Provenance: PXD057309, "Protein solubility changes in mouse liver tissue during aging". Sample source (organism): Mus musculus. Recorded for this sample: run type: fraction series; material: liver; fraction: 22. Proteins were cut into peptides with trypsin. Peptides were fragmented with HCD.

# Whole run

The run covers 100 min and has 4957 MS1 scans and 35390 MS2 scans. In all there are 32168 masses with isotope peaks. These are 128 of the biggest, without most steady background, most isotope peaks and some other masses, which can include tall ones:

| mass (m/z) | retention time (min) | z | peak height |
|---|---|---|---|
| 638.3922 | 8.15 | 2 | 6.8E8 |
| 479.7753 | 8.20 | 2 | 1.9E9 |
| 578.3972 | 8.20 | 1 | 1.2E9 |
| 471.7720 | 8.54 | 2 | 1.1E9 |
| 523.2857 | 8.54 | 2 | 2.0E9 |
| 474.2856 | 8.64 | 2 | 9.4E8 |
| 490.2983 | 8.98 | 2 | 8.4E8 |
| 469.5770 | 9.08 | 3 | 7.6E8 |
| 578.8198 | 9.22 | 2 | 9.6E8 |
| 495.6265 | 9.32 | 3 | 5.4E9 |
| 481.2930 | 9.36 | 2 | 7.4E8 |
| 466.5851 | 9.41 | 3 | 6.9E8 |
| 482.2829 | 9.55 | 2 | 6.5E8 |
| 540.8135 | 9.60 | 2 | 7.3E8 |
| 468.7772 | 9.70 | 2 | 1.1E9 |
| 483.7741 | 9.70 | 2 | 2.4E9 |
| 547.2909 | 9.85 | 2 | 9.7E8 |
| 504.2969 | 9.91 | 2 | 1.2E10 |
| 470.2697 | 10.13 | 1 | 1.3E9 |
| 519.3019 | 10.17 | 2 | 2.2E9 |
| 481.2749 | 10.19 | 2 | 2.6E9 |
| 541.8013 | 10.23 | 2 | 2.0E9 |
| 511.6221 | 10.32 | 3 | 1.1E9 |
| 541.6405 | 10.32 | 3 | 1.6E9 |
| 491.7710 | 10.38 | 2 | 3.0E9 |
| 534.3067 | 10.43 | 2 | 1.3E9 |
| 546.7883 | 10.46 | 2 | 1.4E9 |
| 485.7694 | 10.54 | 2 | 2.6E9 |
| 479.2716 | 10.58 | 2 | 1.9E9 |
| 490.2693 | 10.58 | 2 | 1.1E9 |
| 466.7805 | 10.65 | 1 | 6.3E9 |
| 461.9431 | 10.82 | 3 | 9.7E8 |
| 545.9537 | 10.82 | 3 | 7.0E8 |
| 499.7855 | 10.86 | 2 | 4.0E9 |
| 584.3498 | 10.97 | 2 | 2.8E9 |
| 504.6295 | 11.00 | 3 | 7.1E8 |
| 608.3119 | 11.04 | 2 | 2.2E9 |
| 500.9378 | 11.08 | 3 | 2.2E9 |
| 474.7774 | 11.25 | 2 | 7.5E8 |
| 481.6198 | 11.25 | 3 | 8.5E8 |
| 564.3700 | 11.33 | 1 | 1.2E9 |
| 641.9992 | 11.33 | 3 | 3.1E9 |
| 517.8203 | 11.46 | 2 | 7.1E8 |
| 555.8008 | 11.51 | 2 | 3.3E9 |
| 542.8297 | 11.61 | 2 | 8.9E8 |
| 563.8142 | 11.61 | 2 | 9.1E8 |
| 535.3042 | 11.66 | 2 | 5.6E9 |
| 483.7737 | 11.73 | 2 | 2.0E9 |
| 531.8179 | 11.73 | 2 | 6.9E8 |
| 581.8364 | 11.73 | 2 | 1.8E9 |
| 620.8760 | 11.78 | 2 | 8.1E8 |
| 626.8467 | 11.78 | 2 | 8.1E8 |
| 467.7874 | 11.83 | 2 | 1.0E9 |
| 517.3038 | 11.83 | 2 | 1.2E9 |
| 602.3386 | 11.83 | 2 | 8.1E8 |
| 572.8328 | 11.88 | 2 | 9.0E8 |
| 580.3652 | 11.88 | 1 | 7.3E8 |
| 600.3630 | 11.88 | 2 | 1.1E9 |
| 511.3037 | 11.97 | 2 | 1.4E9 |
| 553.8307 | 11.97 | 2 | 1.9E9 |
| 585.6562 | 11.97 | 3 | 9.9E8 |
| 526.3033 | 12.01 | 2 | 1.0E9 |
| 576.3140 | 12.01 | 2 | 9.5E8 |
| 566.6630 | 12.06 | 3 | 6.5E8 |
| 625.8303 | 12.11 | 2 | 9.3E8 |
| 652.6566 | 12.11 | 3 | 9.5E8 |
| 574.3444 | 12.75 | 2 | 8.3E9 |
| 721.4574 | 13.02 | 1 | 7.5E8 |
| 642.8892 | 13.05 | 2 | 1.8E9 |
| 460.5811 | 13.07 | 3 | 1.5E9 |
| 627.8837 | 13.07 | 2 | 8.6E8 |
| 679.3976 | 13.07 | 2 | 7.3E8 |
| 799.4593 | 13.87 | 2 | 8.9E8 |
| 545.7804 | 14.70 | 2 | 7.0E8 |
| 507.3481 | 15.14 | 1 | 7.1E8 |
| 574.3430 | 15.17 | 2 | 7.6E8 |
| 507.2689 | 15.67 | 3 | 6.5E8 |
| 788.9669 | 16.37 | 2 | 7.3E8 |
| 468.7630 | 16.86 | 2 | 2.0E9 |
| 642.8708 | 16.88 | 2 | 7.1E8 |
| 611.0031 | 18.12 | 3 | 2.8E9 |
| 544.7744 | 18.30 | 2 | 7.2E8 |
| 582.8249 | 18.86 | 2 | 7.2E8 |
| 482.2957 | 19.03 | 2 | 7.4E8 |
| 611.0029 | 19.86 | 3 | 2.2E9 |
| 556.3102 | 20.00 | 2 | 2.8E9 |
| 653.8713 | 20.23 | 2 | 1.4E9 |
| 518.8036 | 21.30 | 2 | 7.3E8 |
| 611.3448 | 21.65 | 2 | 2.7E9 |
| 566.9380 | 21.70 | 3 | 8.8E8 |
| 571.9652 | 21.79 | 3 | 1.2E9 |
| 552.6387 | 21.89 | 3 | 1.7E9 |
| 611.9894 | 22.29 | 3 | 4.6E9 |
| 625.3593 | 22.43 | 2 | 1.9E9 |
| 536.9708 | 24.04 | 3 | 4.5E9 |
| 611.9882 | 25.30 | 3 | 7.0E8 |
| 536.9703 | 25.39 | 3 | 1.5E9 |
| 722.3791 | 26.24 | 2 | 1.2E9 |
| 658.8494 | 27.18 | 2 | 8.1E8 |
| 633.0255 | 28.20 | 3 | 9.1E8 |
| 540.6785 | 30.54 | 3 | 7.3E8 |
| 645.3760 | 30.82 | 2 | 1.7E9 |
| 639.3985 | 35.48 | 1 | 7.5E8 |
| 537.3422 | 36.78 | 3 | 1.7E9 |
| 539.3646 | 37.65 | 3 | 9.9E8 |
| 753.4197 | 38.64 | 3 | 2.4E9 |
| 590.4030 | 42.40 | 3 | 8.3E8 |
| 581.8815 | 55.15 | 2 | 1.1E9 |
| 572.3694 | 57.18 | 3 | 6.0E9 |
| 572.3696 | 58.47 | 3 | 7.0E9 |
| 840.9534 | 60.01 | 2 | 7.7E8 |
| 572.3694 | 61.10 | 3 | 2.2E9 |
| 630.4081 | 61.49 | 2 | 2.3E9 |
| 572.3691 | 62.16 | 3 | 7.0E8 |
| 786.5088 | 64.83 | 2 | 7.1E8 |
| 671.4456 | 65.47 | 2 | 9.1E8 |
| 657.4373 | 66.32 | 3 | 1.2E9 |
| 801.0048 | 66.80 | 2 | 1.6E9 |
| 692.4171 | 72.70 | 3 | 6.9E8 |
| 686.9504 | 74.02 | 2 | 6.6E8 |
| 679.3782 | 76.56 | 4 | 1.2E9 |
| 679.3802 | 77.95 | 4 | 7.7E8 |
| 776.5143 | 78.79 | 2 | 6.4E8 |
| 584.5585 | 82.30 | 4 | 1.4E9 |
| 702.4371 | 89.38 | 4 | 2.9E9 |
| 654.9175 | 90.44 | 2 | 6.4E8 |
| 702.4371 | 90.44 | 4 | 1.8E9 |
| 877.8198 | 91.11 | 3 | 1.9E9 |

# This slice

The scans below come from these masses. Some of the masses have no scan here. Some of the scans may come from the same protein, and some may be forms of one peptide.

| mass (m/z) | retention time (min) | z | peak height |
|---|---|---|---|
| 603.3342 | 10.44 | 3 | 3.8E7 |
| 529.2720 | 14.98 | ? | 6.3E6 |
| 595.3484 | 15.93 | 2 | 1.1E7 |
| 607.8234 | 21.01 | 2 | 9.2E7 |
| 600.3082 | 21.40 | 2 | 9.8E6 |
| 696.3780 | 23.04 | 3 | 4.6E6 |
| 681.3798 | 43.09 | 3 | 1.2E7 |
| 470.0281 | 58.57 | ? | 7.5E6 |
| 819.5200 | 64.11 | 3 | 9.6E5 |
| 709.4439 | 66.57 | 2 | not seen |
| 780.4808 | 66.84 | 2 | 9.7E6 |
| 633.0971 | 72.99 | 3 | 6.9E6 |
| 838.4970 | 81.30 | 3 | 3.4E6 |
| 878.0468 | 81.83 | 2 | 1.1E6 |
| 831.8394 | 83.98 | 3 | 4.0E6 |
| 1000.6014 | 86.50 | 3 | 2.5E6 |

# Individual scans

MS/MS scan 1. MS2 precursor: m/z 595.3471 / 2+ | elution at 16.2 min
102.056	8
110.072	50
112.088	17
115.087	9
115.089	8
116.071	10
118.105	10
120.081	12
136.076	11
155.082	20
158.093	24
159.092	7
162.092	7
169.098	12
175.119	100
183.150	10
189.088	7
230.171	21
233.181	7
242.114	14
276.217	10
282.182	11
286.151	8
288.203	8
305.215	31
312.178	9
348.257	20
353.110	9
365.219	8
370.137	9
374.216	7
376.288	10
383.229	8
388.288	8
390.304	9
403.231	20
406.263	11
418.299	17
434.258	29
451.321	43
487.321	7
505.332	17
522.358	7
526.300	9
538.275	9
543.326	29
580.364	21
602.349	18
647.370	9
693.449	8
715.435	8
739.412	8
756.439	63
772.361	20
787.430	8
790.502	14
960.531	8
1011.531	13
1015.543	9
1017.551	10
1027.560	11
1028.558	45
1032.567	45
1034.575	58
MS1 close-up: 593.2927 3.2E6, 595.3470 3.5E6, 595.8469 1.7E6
Peak assignments: y(1) 175.12; y(8) 756.44; whole tag 305.22; b(1) 434.26; y(1)-NH3 158.09; b(3) 602.35; immonium R-NH3 112.09; a(1) 406.26; int PAL 282.18; immonium E 102.06; int PALT 383.23; y(8)-NH3 739.41; b(4) 715.44; y(3)-NH3 286.15; y(4) 374.22
Possible identities:
#1 (tmtpro)-EPALTAAGR | 99%
Source protein: Interferon regulatory factor 2-binding protein 2 (Irf2bp2, E9Q1P8)

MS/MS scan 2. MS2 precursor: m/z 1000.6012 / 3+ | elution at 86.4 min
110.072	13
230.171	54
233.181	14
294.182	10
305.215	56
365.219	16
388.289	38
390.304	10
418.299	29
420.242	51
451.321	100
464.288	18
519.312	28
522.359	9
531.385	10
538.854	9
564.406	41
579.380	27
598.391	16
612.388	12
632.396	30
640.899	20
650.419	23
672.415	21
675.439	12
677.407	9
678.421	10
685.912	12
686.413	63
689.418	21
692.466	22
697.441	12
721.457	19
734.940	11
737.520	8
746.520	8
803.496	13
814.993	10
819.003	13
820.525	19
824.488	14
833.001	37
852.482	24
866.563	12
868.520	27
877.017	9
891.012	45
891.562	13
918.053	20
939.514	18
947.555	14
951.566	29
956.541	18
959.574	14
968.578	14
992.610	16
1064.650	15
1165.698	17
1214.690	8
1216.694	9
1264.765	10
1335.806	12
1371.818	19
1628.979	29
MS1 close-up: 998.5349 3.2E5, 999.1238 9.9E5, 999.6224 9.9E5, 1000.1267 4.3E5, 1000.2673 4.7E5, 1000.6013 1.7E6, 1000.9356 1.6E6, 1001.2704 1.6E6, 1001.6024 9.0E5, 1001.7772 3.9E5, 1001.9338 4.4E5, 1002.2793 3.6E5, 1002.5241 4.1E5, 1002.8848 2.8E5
Peak assignments: y(1) 451.32; b(7)++ 686.41; whole tag 305.22; b(1) 420.24; y(2) 564.41; b(10)++ 833.00; b(3) 632.40; y(5) 951.57; y(12) 1628.98; b(2) 519.31; b(11)++ 868.52; b(5) 852.48; y(3) 692.47; b(4) 689.42; b(12)++ 918.05; b(7) 1371.82; y(4) 820.53; int PPVAV 464.29; b(6) 939.51; y(7) 1165.70; int PPVA 365.22; y(6) 1064.65; b(13)++ 968.58; b(13)-H2O++ 959.57; b(10)-NH3++ 824.49; y(4)-NH3 803.50; y(9) 1335.81; y(3)-NH3 675.44; b(8)++ 734.94; int PPV 294.18; y(12)++ 814.99; y(8) 1264.77; b(7)-H2O++ 677.41
Possible identities:
#1 (tmtpro)-DVLGYSK(tmtpro)PPVAVTLMQQLK(tmtpro) | 99%
Source protein: D-2-hydroxyglutarate dehydrogenase, mitochondrial (D2hgdh, Q8CIM3)

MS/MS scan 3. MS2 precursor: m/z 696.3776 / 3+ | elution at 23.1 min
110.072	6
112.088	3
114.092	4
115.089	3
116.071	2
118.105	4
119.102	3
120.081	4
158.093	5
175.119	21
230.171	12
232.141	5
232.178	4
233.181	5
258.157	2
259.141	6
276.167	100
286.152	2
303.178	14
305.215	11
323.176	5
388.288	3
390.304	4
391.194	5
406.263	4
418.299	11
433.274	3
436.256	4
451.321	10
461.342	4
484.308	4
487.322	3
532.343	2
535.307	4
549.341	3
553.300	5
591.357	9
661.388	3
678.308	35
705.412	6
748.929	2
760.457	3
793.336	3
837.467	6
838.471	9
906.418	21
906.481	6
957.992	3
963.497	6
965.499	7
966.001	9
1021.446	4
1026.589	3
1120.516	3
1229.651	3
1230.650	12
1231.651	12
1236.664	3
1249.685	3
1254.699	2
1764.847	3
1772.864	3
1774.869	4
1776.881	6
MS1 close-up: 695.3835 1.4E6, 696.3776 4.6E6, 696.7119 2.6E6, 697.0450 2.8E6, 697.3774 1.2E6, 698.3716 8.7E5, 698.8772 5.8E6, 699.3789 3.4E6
Peak assignments: y(2) 276.17; y(6) 678.31; y(8) 906.42; y(1) 175.12; whole tag 305.22; b(5)++ 591.36; b(7)++ 705.41; b(11)++ 906.48; y(2)-NH3 259.14; y(1)-NH3 158.09; y(3) 391.19; y(9) 1021.45; b(2) 535.31; b(3)++ 484.31; b(1) 406.26; y(10) 1120.52; immonium R-NH3 112.09; y(7) 793.34; b(8)++ 748.93; y(2)-H2O 258.16
Possible identities:
#1 (tmtpro)-TEK(tmtpro)VDLDSAEDTR | 99%
Source protein: DENN domain-containing protein 4C (Dennd4c, A6H8H2)

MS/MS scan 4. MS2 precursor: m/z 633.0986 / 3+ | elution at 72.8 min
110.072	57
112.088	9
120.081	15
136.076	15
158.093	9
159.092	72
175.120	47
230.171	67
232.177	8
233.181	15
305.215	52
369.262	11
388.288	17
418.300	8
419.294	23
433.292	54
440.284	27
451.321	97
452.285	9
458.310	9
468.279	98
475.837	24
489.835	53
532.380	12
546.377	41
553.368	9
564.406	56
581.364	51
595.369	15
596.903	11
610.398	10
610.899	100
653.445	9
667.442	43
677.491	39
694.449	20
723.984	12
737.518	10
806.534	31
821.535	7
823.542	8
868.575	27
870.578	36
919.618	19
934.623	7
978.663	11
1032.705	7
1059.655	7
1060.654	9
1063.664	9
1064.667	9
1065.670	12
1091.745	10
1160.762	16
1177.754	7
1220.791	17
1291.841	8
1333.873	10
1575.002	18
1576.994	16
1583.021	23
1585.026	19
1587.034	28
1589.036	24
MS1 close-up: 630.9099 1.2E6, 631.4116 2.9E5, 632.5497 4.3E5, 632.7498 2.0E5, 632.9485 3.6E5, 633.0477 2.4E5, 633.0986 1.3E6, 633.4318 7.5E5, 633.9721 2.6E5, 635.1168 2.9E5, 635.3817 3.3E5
Peak assignments: b(6)++ 610.90; y(1) 451.32; y(2) 564.41; b(3)++ 433.29; b(4)++ 489.84; whole tag 305.22; b(7)++ 667.44; b(5)++ 546.38; y(3) 677.49; y(4) 806.53; y(5) 919.62; b(6) 1220.79; y(8) 1160.76; b(8)++ 723.98; b(4) 978.66; b(1)++ 369.26; b(7) 1333.87; b(1) 737.52; b(5) 1091.75; y(6) 1032.71
Possible identities:
#1 (tmtpro)-K(tmtpro)GALLELLK(tmtpro) | 99%
Source protein: CLIP-associating protein 1 (Clasp1, Q80TV8)

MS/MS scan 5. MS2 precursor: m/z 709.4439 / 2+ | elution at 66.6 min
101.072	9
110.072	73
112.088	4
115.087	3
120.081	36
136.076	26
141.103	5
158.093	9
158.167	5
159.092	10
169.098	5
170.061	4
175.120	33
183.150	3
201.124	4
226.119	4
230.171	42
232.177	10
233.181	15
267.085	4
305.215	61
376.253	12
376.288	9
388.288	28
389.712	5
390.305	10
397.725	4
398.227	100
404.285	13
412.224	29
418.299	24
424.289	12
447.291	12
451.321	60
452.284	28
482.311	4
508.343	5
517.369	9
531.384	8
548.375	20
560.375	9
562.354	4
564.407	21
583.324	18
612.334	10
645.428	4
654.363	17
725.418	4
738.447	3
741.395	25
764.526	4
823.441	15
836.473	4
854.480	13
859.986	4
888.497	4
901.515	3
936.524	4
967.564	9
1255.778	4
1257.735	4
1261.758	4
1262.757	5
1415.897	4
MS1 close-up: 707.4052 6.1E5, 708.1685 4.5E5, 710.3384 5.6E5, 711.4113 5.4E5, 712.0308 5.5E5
Peak assignments: whole tag 305.22; y(1) 451.32; immonium F 120.08; b(1) 452.28; b(4) 741.40; y(2) 564.41; b(2) 583.32; b(3) 654.36; b(5) 854.48; a(1) 424.29; b(6) 967.56; y(4) 764.53; b(5)-H2O 836.47
Possible identities:
#1 (tmtpro)-FMASILK(tmtpro) | 99%
Source protein: DENN domain-containing protein 4C (Dennd4c, A6H8H2)

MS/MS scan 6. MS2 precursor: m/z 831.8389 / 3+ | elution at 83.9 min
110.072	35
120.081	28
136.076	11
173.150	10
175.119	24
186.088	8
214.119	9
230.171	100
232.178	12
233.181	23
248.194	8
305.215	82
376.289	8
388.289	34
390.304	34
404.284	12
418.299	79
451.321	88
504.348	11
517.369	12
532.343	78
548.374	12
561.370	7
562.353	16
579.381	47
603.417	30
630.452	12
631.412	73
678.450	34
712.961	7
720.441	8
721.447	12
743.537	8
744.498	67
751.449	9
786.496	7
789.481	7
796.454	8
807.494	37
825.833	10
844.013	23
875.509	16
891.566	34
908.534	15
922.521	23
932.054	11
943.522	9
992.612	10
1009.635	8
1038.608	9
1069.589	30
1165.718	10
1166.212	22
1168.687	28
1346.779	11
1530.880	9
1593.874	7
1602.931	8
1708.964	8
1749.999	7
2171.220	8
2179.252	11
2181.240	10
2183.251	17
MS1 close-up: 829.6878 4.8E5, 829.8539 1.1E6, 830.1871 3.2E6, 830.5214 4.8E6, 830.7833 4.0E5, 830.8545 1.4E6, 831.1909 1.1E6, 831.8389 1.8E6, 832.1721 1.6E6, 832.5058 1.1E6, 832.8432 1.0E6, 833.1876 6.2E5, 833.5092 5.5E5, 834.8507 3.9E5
Peak assignments: y(1) 451.32; whole tag 305.22; b(1) 418.30; b(2) 532.34; b(3) 631.41; b(4) 744.50; y(2) 579.38; y(4) 807.49; a(1) 390.30; b(5) 891.57; y(3) 678.45; y(6) 1069.59; a(3) 603.42; immonium F 120.08; y(5) 922.52; b(9)++ 844.01; y(9)++ 875.51; y(2)-NH3 562.35; b(10)++ 908.53; a(2) 504.35; y(10)++ 932.05; p-H2O+++ 825.83; b(6) 992.61; y(12)++ 1038.61; y(7)++ 751.45; int NV 214.12; int TK(tmtpro)FD 796.45; y(8) 1602.93; y(9) 1750.00; b(7)++ 712.96; y(4)-H2O 789.48; b(8)++ 786.50; y(2)-H2O 561.37
Possible identities:
#1 (tmtpro)-LNVIFTK(tmtpro)FDEVQK(tmtpro) | 99%
Source protein: CLIP-associating protein 1 (Clasp1, Q80TV8)

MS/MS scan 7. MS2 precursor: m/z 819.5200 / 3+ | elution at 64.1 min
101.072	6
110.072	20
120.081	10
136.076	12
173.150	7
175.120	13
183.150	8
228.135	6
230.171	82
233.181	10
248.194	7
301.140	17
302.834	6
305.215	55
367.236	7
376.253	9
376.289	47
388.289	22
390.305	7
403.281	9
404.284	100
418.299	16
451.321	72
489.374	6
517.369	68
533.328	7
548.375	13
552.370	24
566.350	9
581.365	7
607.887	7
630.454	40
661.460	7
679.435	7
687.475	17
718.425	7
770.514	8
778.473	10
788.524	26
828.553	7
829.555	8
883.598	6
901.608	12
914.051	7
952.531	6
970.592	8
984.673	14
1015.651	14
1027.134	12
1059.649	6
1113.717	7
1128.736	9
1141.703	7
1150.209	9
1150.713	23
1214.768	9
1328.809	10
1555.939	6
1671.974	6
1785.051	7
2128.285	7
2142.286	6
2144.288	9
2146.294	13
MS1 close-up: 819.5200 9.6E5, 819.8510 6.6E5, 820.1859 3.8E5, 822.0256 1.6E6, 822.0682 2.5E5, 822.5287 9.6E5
Peak assignments: b(1) 404.28; y(1) 451.32; b(2) 517.37; whole tag 305.22; a(1) 376.29; b(3) 630.45; b(5) 788.52; y(2) 552.37; b(4) 687.48; b(7) 1015.65; y(3) 984.67; b(6) 901.61; y(13)++ 1027.13; y(8)++ 778.47; y(6) 1328.81; y(5) 1214.77; b(8) 1128.74; b(5)-H2O 770.51; y(12)++ 970.59; y(11)++ 914.05; y(4) 1113.72; y(5)++ 607.89; int LN 228.14; y(8) 1555.94; b(6)-H2O 883.60; a(2) 489.37
Possible identities:
#1 (tmtpro)-VILGTLNLNTEK(tmtpro)TK(tmtpro) | 99%
Source protein: Transport and Golgi organization protein 1 homolog (Mia3, Q8BI84)

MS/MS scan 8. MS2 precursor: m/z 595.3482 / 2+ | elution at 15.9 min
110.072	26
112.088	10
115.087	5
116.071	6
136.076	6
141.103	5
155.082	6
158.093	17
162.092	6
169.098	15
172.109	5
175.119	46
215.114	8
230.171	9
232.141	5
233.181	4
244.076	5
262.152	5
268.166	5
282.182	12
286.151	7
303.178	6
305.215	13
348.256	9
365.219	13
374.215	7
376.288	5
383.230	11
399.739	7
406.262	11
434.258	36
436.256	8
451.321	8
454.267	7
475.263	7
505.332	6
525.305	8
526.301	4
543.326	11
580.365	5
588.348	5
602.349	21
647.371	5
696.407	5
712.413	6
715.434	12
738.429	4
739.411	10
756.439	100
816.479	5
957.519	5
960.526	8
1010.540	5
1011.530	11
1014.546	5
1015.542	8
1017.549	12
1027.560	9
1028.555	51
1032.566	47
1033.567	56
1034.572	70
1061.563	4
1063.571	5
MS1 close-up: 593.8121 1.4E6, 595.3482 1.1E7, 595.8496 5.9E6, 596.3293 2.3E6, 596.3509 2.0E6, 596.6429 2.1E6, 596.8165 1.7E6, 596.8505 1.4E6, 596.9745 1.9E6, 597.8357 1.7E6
The same precursor as scan 1 and at about the same time. Recurring here: scan 1's b(1), b(3), b(4), y(1), y(4) and y(8).
Peak assignments: y(8) 756.44; y(1) 175.12; b(1) 434.26; b(3) 602.35; y(1)-NH3 158.09; whole tag 305.22; b(4) 715.43; int PAL 282.18; a(1) 406.26; int PALT 383.23; y(8)-NH3 739.41; immonium R-NH3 112.09; int PALTAA 525.31; y(2)-NH3 215.11; int PALTA 454.27; y(4) 374.22; y(3)-NH3 286.15; y(5) 475.26; y(3) 303.18; y(2) 232.14; y(6) 588.35; b(5) 816.48; y(8)-H2O 738.43
Possible identities:
#1 (tmtpro)-EPALTAAGR | 99%
Source protein: Interferon regulatory factor 2-binding protein 2 (Irf2bp2, E9Q1P8)

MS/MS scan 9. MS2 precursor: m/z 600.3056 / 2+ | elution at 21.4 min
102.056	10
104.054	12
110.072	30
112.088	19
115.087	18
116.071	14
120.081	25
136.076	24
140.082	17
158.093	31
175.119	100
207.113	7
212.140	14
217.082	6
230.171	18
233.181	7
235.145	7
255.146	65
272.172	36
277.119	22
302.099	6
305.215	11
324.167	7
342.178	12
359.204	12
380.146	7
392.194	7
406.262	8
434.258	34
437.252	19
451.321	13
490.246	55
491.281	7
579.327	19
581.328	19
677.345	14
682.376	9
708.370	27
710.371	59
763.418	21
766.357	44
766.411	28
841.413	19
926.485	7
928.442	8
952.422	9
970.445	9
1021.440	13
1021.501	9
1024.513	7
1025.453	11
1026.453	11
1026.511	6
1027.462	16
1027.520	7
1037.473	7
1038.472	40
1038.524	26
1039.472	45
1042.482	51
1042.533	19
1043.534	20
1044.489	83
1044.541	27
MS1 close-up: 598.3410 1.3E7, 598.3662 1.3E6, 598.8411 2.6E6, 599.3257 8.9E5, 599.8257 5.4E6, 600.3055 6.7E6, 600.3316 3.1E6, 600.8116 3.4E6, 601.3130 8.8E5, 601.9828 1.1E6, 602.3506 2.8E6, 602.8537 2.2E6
Peak assignments: y(1) 175.12; y(2)-NH3 255.15; b(3) 710.37; y(4) 490.25; y(6) 766.36; y(2) 272.17; b(1) 434.26; y(1)-NH3 158.09; immonium F 120.08; int FE 277.12; b(4) 841.41; immonium R-NH3 112.09; b(2) 581.33; y(3) 359.20; immonium M 104.05; y(3)-NH3 342.18; whole tag 305.22; immonium E 102.06; a(3) 682.38; b(5) 928.44; a(1) 406.26
Possible identities:
#1 (tmtpro)-EFEMSPR | 90%
Source protein: FYVE, RhoGEF and PH domain-containing protein 6 (Fgd6, Q69ZL1)
Likely interfering peptide: (tmtpro)-ELSEYVR, charge 2, m/z 600.34; its peaks: y(3) 437.25; b(4) 763.42; y(6) 766.41; b(5) 926.49

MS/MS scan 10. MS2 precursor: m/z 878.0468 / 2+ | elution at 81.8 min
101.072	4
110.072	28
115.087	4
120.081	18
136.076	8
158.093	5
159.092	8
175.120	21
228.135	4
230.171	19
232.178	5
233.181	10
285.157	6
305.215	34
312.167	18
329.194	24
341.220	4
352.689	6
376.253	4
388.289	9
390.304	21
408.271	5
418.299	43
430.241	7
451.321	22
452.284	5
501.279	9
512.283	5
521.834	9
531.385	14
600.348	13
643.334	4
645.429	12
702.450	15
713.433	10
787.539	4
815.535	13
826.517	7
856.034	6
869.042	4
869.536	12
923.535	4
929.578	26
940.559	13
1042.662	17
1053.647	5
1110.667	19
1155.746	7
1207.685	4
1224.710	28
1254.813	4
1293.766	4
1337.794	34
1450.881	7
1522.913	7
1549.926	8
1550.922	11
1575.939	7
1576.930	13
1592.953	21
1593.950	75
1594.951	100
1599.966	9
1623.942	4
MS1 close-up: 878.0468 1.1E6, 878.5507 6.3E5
Peak assignments: b(1) 418.30; whole tag 305.22; y(13) 1337.79; y(12) 1224.71; b(6) 929.58; y(3) 329.19; a(1) 390.30; y(1) 175.12; y(11) 1110.67; y(3)-NH3 312.17; b(7) 1042.66; b(4) 702.45; b(2) 531.39; b(5) 815.54; y(6) 600.35; y(9) 940.56; b(3) 645.43; p-NH3++ 869.54; y(7) 713.43; y(5) 501.28; y(8) 826.52; y(4) 430.24; b(8) 1155.75; int LNG 285.16; y(10) 1053.65; y(1)-NH3 158.09; y(12)-NH3 1207.69; b(9) 1254.81; y(9)-NH3 923.54; int INI 341.22; a(5) 787.54; int LN 228.14; p-H2O++ 869.04
Possible identities:
#1 (tmtpro)-LLNGINIIVATPGR | 99%
Source protein: ATP-dependent RNA helicase DDX18 (Ddx18, Q8K363)

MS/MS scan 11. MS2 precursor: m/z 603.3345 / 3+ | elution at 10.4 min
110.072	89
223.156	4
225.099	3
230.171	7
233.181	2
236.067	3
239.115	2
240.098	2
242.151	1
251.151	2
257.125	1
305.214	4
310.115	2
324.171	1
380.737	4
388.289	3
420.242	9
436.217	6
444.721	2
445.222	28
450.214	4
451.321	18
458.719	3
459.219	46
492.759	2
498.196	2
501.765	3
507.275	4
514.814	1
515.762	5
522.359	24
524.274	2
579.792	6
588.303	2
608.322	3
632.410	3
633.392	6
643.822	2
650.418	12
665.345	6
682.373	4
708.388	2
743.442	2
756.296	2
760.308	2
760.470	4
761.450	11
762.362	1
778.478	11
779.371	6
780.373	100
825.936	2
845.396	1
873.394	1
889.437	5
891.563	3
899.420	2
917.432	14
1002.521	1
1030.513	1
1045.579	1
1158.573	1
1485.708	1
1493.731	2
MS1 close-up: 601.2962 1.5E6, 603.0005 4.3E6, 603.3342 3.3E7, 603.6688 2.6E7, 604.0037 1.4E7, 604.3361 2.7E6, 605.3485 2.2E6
Peak assignments: b(5) 780.37; immonium H 110.07; b(6)++ 459.22; y(2) 522.36; y(1) 451.32; b(6) 917.43; y(3) 650.42; y(4) 778.48; y(4)-NH3 761.45; b(1) 420.24; b(8)++ 579.79; y(3)-NH3 633.39; b(4) 665.35; a(6) 889.44; b(7)++ 515.76; b(6)-H2O++ 450.21; whole tag 305.21; b(2) 507.28; y(4)-H2O 760.47; int HI-CO 223.16; y(5) 891.56; b(3) 608.32; y(3)-H2O 632.41; b(6)-H2O 899.42; int HI 251.15; int GDH 310.12; b(9)++ 643.82; int IQ 242.15; b(5)-H2O 762.36; a(7) 1002.52; b(7) 1030.51; y(6)++ 514.81; b(8) 1158.57; int QQ 257.13
Possible identities:
#1 (tmtpro)-DSTGDHIQQAK(tmtpro) | 99%
Source protein: V-set and immunoglobulin domain containing 4 (Vsig4, F6TUL9)

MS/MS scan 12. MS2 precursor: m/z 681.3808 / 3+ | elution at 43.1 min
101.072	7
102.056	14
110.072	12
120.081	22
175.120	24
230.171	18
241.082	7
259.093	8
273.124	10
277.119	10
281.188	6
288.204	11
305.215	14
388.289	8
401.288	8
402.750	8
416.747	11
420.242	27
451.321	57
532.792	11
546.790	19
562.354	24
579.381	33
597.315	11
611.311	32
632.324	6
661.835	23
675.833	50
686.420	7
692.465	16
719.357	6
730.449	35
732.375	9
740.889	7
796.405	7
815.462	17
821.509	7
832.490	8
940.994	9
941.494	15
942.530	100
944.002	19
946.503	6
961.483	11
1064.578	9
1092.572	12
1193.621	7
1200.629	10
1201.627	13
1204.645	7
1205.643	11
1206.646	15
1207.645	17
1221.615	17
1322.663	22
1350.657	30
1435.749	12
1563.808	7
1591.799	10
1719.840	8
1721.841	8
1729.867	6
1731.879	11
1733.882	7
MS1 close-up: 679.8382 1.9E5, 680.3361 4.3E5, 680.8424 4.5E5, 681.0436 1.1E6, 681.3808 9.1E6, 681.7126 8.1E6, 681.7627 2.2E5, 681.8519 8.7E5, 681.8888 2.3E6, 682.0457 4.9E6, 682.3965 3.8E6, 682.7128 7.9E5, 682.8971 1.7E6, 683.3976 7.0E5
Peak assignments: y(1) 451.32; b(8)++ 675.83; y(2) 579.38; b(7)++ 611.31; b(8) 1350.66; y(2)-NH3 562.35; y(8)-NH3++ 661.84; y(8)-NH3 1322.66; b(6)++ 546.79; b(7) 1221.62; b(4)-NH3 815.46; y(3) 692.47; immonium E 102.06; whole tag 305.22; b(6) 1092.57; b(4)++ 416.75; b(10) 1591.80; b(9)++ 732.38; a(6) 1064.58; b(4) 832.49; int EE 259.09; y(10)-H2O 1563.81; b(3)-NH3 686.42; int EE-H2O 241.08; y(4) 821.51; immonium Q 101.07; a(7) 1193.62; b(10)++ 796.41; b(5)-NH3 946.50
Possible identities:
#1 (tmtpro)-RIEEMEEELQK(tmtpro) | 99%
Source protein: Transport and Golgi organization protein 1 homolog (Mia3, Q8BI84)

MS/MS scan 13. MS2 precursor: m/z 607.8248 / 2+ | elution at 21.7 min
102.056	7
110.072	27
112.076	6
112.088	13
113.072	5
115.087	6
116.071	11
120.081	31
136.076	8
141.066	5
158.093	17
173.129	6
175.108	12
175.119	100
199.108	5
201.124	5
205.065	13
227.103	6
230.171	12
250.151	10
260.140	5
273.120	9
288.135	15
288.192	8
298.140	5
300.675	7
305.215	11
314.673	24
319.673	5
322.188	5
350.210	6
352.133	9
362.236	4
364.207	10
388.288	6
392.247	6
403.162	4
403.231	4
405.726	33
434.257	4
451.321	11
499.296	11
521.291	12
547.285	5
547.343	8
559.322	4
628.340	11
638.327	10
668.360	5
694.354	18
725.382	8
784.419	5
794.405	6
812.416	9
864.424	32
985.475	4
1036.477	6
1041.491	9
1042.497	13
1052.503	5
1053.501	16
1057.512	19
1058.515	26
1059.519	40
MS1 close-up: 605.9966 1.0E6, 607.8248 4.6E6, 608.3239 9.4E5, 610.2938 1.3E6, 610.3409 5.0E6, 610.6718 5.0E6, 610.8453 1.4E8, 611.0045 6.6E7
Peak assignments: y(1) 175.12; immonium F 120.08; y(6) 694.35; y(1)-NH3 158.09; immonium R-NH3 112.09; b(2) 521.29; whole tag 305.22; y(2)-NH3 273.12; b(5) 812.42; b(4) 725.38; immonium E 102.06; b(1) 392.25; b(5)-H2O 794.41; b(3) 668.36; y(5) 547.29; a(5) 784.42; y(3) 403.23
Possible identities:
#1 (tmtpro)-SEFGSLDR | 99%
Source protein: Transport and Golgi organization protein 1 homolog (Mia3, Q8BI84)

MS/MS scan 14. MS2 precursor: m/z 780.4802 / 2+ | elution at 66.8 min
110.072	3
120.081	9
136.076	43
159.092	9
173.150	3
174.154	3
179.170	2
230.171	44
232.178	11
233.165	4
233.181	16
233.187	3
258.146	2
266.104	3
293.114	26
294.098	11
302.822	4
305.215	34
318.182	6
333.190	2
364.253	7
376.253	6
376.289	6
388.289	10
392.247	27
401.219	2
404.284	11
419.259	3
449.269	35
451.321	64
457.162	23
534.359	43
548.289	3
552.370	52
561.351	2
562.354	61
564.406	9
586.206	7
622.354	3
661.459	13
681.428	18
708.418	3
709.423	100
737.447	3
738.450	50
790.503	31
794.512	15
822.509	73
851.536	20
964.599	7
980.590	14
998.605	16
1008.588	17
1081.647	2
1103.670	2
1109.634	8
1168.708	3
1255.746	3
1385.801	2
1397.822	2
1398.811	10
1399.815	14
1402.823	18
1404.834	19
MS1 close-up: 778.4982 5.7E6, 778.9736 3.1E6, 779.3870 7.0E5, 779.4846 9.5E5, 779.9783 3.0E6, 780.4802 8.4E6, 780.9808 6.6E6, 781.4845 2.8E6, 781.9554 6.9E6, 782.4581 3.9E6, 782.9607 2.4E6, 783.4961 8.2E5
Peak assignments: b(4) 709.42; b(5) 822.51; y(1) 451.32; b(3) 562.35; y(2) 552.37; y(3) 738.45; a(3) 534.36; b(2) 449.27; whole tag 305.22; b(1) 392.25; y(4) 851.54; a(4) 681.43; b(6) 1008.59; y(5) 998.61; a(5) 794.51; y(5)-H2O 980.59; immonium W 159.09; immonium F 120.08; b(7) 1109.63; a(1) 364.25; int GIF 318.18; y(7) 1168.71; int FLWT 548.29; int LWT 401.22; a(7) 1081.65
Possible identities:
#1 (tmtpro)-SGIFLWTK(tmtpro) | 99%
Source protein: DENN domain-containing protein 4C (Dennd4c, A6H8H2)

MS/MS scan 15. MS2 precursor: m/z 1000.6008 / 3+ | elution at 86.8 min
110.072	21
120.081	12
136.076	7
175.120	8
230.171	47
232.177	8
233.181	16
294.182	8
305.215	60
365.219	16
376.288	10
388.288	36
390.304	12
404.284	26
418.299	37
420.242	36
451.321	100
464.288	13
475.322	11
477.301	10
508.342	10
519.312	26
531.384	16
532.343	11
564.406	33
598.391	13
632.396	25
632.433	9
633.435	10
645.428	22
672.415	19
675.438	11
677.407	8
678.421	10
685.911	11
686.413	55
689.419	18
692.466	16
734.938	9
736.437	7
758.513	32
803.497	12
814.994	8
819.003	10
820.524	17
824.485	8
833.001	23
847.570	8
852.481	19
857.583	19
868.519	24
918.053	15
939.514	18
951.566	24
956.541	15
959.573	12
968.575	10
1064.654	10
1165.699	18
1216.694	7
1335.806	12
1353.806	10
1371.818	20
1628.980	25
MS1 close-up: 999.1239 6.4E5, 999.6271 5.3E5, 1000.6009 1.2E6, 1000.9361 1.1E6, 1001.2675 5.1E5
Same precursor as scan 2 and at about the same time. Shared peaks include scan 2's y(3), y(4), y(5), y(6), y(7), y(9), y(12) and y(12)++.
Peak assignments: y(1) 451.32; whole tag 305.22; b(7)++ 686.41; b(1) 420.24; y(2) 564.41; b(2) 519.31; b(3) 632.40; y(12) 1628.98; b(11)++ 868.52; y(5) 951.57; b(10)++ 833.00; b(7) 1371.82; b(5) 852.48; b(6) 939.51; b(4) 689.42; y(7) 1165.70; y(4) 820.52; y(3) 692.47; int PPVA 365.22; b(12)++ 918.05; int PPVAV 464.29; y(4)-NH3 803.50; b(13)-H2O++ 959.57; y(9) 1335.81; y(3)-NH3 675.44; b(13)++ 968.58; b(7)-H2O 1353.81; y(6) 1064.65; b(8)++ 734.94; y(12)++ 814.99; b(10)-NH3++ 824.49; b(7)-H2O++ 677.41; int PPV 294.18; immonium Y 136.08
Possible identities:
#1 (tmtpro)-DVLGYSK(tmtpro)PPVAVTLMQQLK(tmtpro) | 99%
Source protein: D-2-hydroxyglutarate dehydrogenase, mitochondrial (D2hgdh, Q8CIM3)

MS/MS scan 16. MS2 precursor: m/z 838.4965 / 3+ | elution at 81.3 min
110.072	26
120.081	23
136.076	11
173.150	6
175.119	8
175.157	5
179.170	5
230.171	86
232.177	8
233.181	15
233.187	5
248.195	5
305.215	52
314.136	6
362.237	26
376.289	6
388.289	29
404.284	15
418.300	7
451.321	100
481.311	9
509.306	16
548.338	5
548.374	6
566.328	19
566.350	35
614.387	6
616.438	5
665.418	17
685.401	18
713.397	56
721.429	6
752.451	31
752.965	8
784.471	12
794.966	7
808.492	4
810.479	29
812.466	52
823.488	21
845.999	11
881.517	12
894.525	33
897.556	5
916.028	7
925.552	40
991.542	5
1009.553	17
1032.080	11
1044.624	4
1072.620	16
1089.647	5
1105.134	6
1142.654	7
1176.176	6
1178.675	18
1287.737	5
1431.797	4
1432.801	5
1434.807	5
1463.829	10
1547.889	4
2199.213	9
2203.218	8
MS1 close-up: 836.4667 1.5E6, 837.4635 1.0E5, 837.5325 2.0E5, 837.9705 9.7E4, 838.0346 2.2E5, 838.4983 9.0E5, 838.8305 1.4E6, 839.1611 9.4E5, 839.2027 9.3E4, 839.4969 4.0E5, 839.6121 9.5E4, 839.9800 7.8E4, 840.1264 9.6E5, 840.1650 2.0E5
Peak assignments: y(1) 451.32; b(4) 713.40; b(5) 812.47; whole tag 305.22; b(6) 925.55; y(2) 566.35; y(6) 894.53; y(4) 752.45; b(9)++ 810.48; b(1) 362.24; immonium F 120.08; y(5) 823.49; b(3) 566.33; a(4) 685.40; y(3) 665.42; y(7) 1009.55; b(7) 1072.62; b(2) 509.31; a(5) 784.47; b(11)++ 881.52; b(14)++ 1032.08; b(10)++ 846.00; a(2) 481.31; b(8)++ 752.97; y(9)++ 794.97; b(12)-H2O++ 916.03; y(8)++ 721.43; y(7)-H2O 991.54; y(2)-H2O 548.34; a(6) 897.56; a(7) 1044.62; int LFK(tmtpro)D 808.49
Possible identities:
#1 (tmtpro)-GFGFVLFK(tmtpro)DAASVDK(tmtpro) | 99%
Source protein: Heterogeneous nuclear ribonucleoprotein D-like (Hnrnpdl, Q9Z130)

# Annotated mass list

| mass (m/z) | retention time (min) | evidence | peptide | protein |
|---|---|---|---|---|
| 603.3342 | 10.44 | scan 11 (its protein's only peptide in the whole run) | (tmtpro)-DSTGDHIQQAK(tmtpro) | Vsig4 (rests on one peptide) |
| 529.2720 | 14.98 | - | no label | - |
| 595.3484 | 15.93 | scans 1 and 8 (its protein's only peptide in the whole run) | (tmtpro)-EPALTAAGR | Irf2bp2 (rests on one peptide) |
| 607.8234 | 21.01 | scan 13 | (tmtpro)-SEFGSLDR | Mia3 |
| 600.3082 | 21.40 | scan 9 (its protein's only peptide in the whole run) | (tmtpro)-EFEMSPR | Fgd6 (rests on one peptide) |
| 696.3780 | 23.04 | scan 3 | (tmtpro)-TEK(tmtpro)VDLDSAEDTR | Dennd4c |
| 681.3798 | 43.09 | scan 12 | (tmtpro)-RIEEMEEELQK(tmtpro) | Mia3 |
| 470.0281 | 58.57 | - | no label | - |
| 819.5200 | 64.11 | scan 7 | (tmtpro)-VILGTLNLNTEK(tmtpro)TK(tmtpro) | Mia3 |
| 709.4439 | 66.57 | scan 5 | (tmtpro)-FMASILK(tmtpro) | Dennd4c |
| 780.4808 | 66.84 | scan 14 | (tmtpro)-SGIFLWTK(tmtpro) | Dennd4c |
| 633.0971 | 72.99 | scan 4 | (tmtpro)-K(tmtpro)GALLELLK(tmtpro) | Clasp1 |
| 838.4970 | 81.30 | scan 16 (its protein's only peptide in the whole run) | (tmtpro)-GFGFVLFK(tmtpro)DAASVDK(tmtpro) | Hnrnpdl (rests on one peptide) |
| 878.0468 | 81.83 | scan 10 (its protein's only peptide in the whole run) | (tmtpro)-LLNGINIIVATPGR | Ddx18 (rests on one peptide) |
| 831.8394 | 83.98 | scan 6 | (tmtpro)-LNVIFTK(tmtpro)FDEVQK(tmtpro) | Clasp1 |
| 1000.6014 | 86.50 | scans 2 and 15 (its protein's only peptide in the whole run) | (tmtpro)-DVLGYSK(tmtpro)PPVAVTLMQQLK(tmtpro) | D2hgdh (rests on one peptide) |

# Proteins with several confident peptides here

- Scans 3, 5 and 14: 3 peptides of DENN domain-containing protein 4C (Dennd4c, A6H8H2). These scans cover residues 568-574, 660-672 and 875-882 of its 1906 residues.
- Scans 4 and 6: 2 peptides of CLIP-associating protein 1 (Clasp1, Q80TV8). These scans cover residues 216-228 and 1319-1327 of its 1535 residues.
- Scans 7, 12 and 13: 3 peptides of Transport and Golgi organization protein 1 homolog (Mia3, Q8BI84). These scans cover residues 742-755, 1599-1609 and 1729-1736 of its 1930 residues.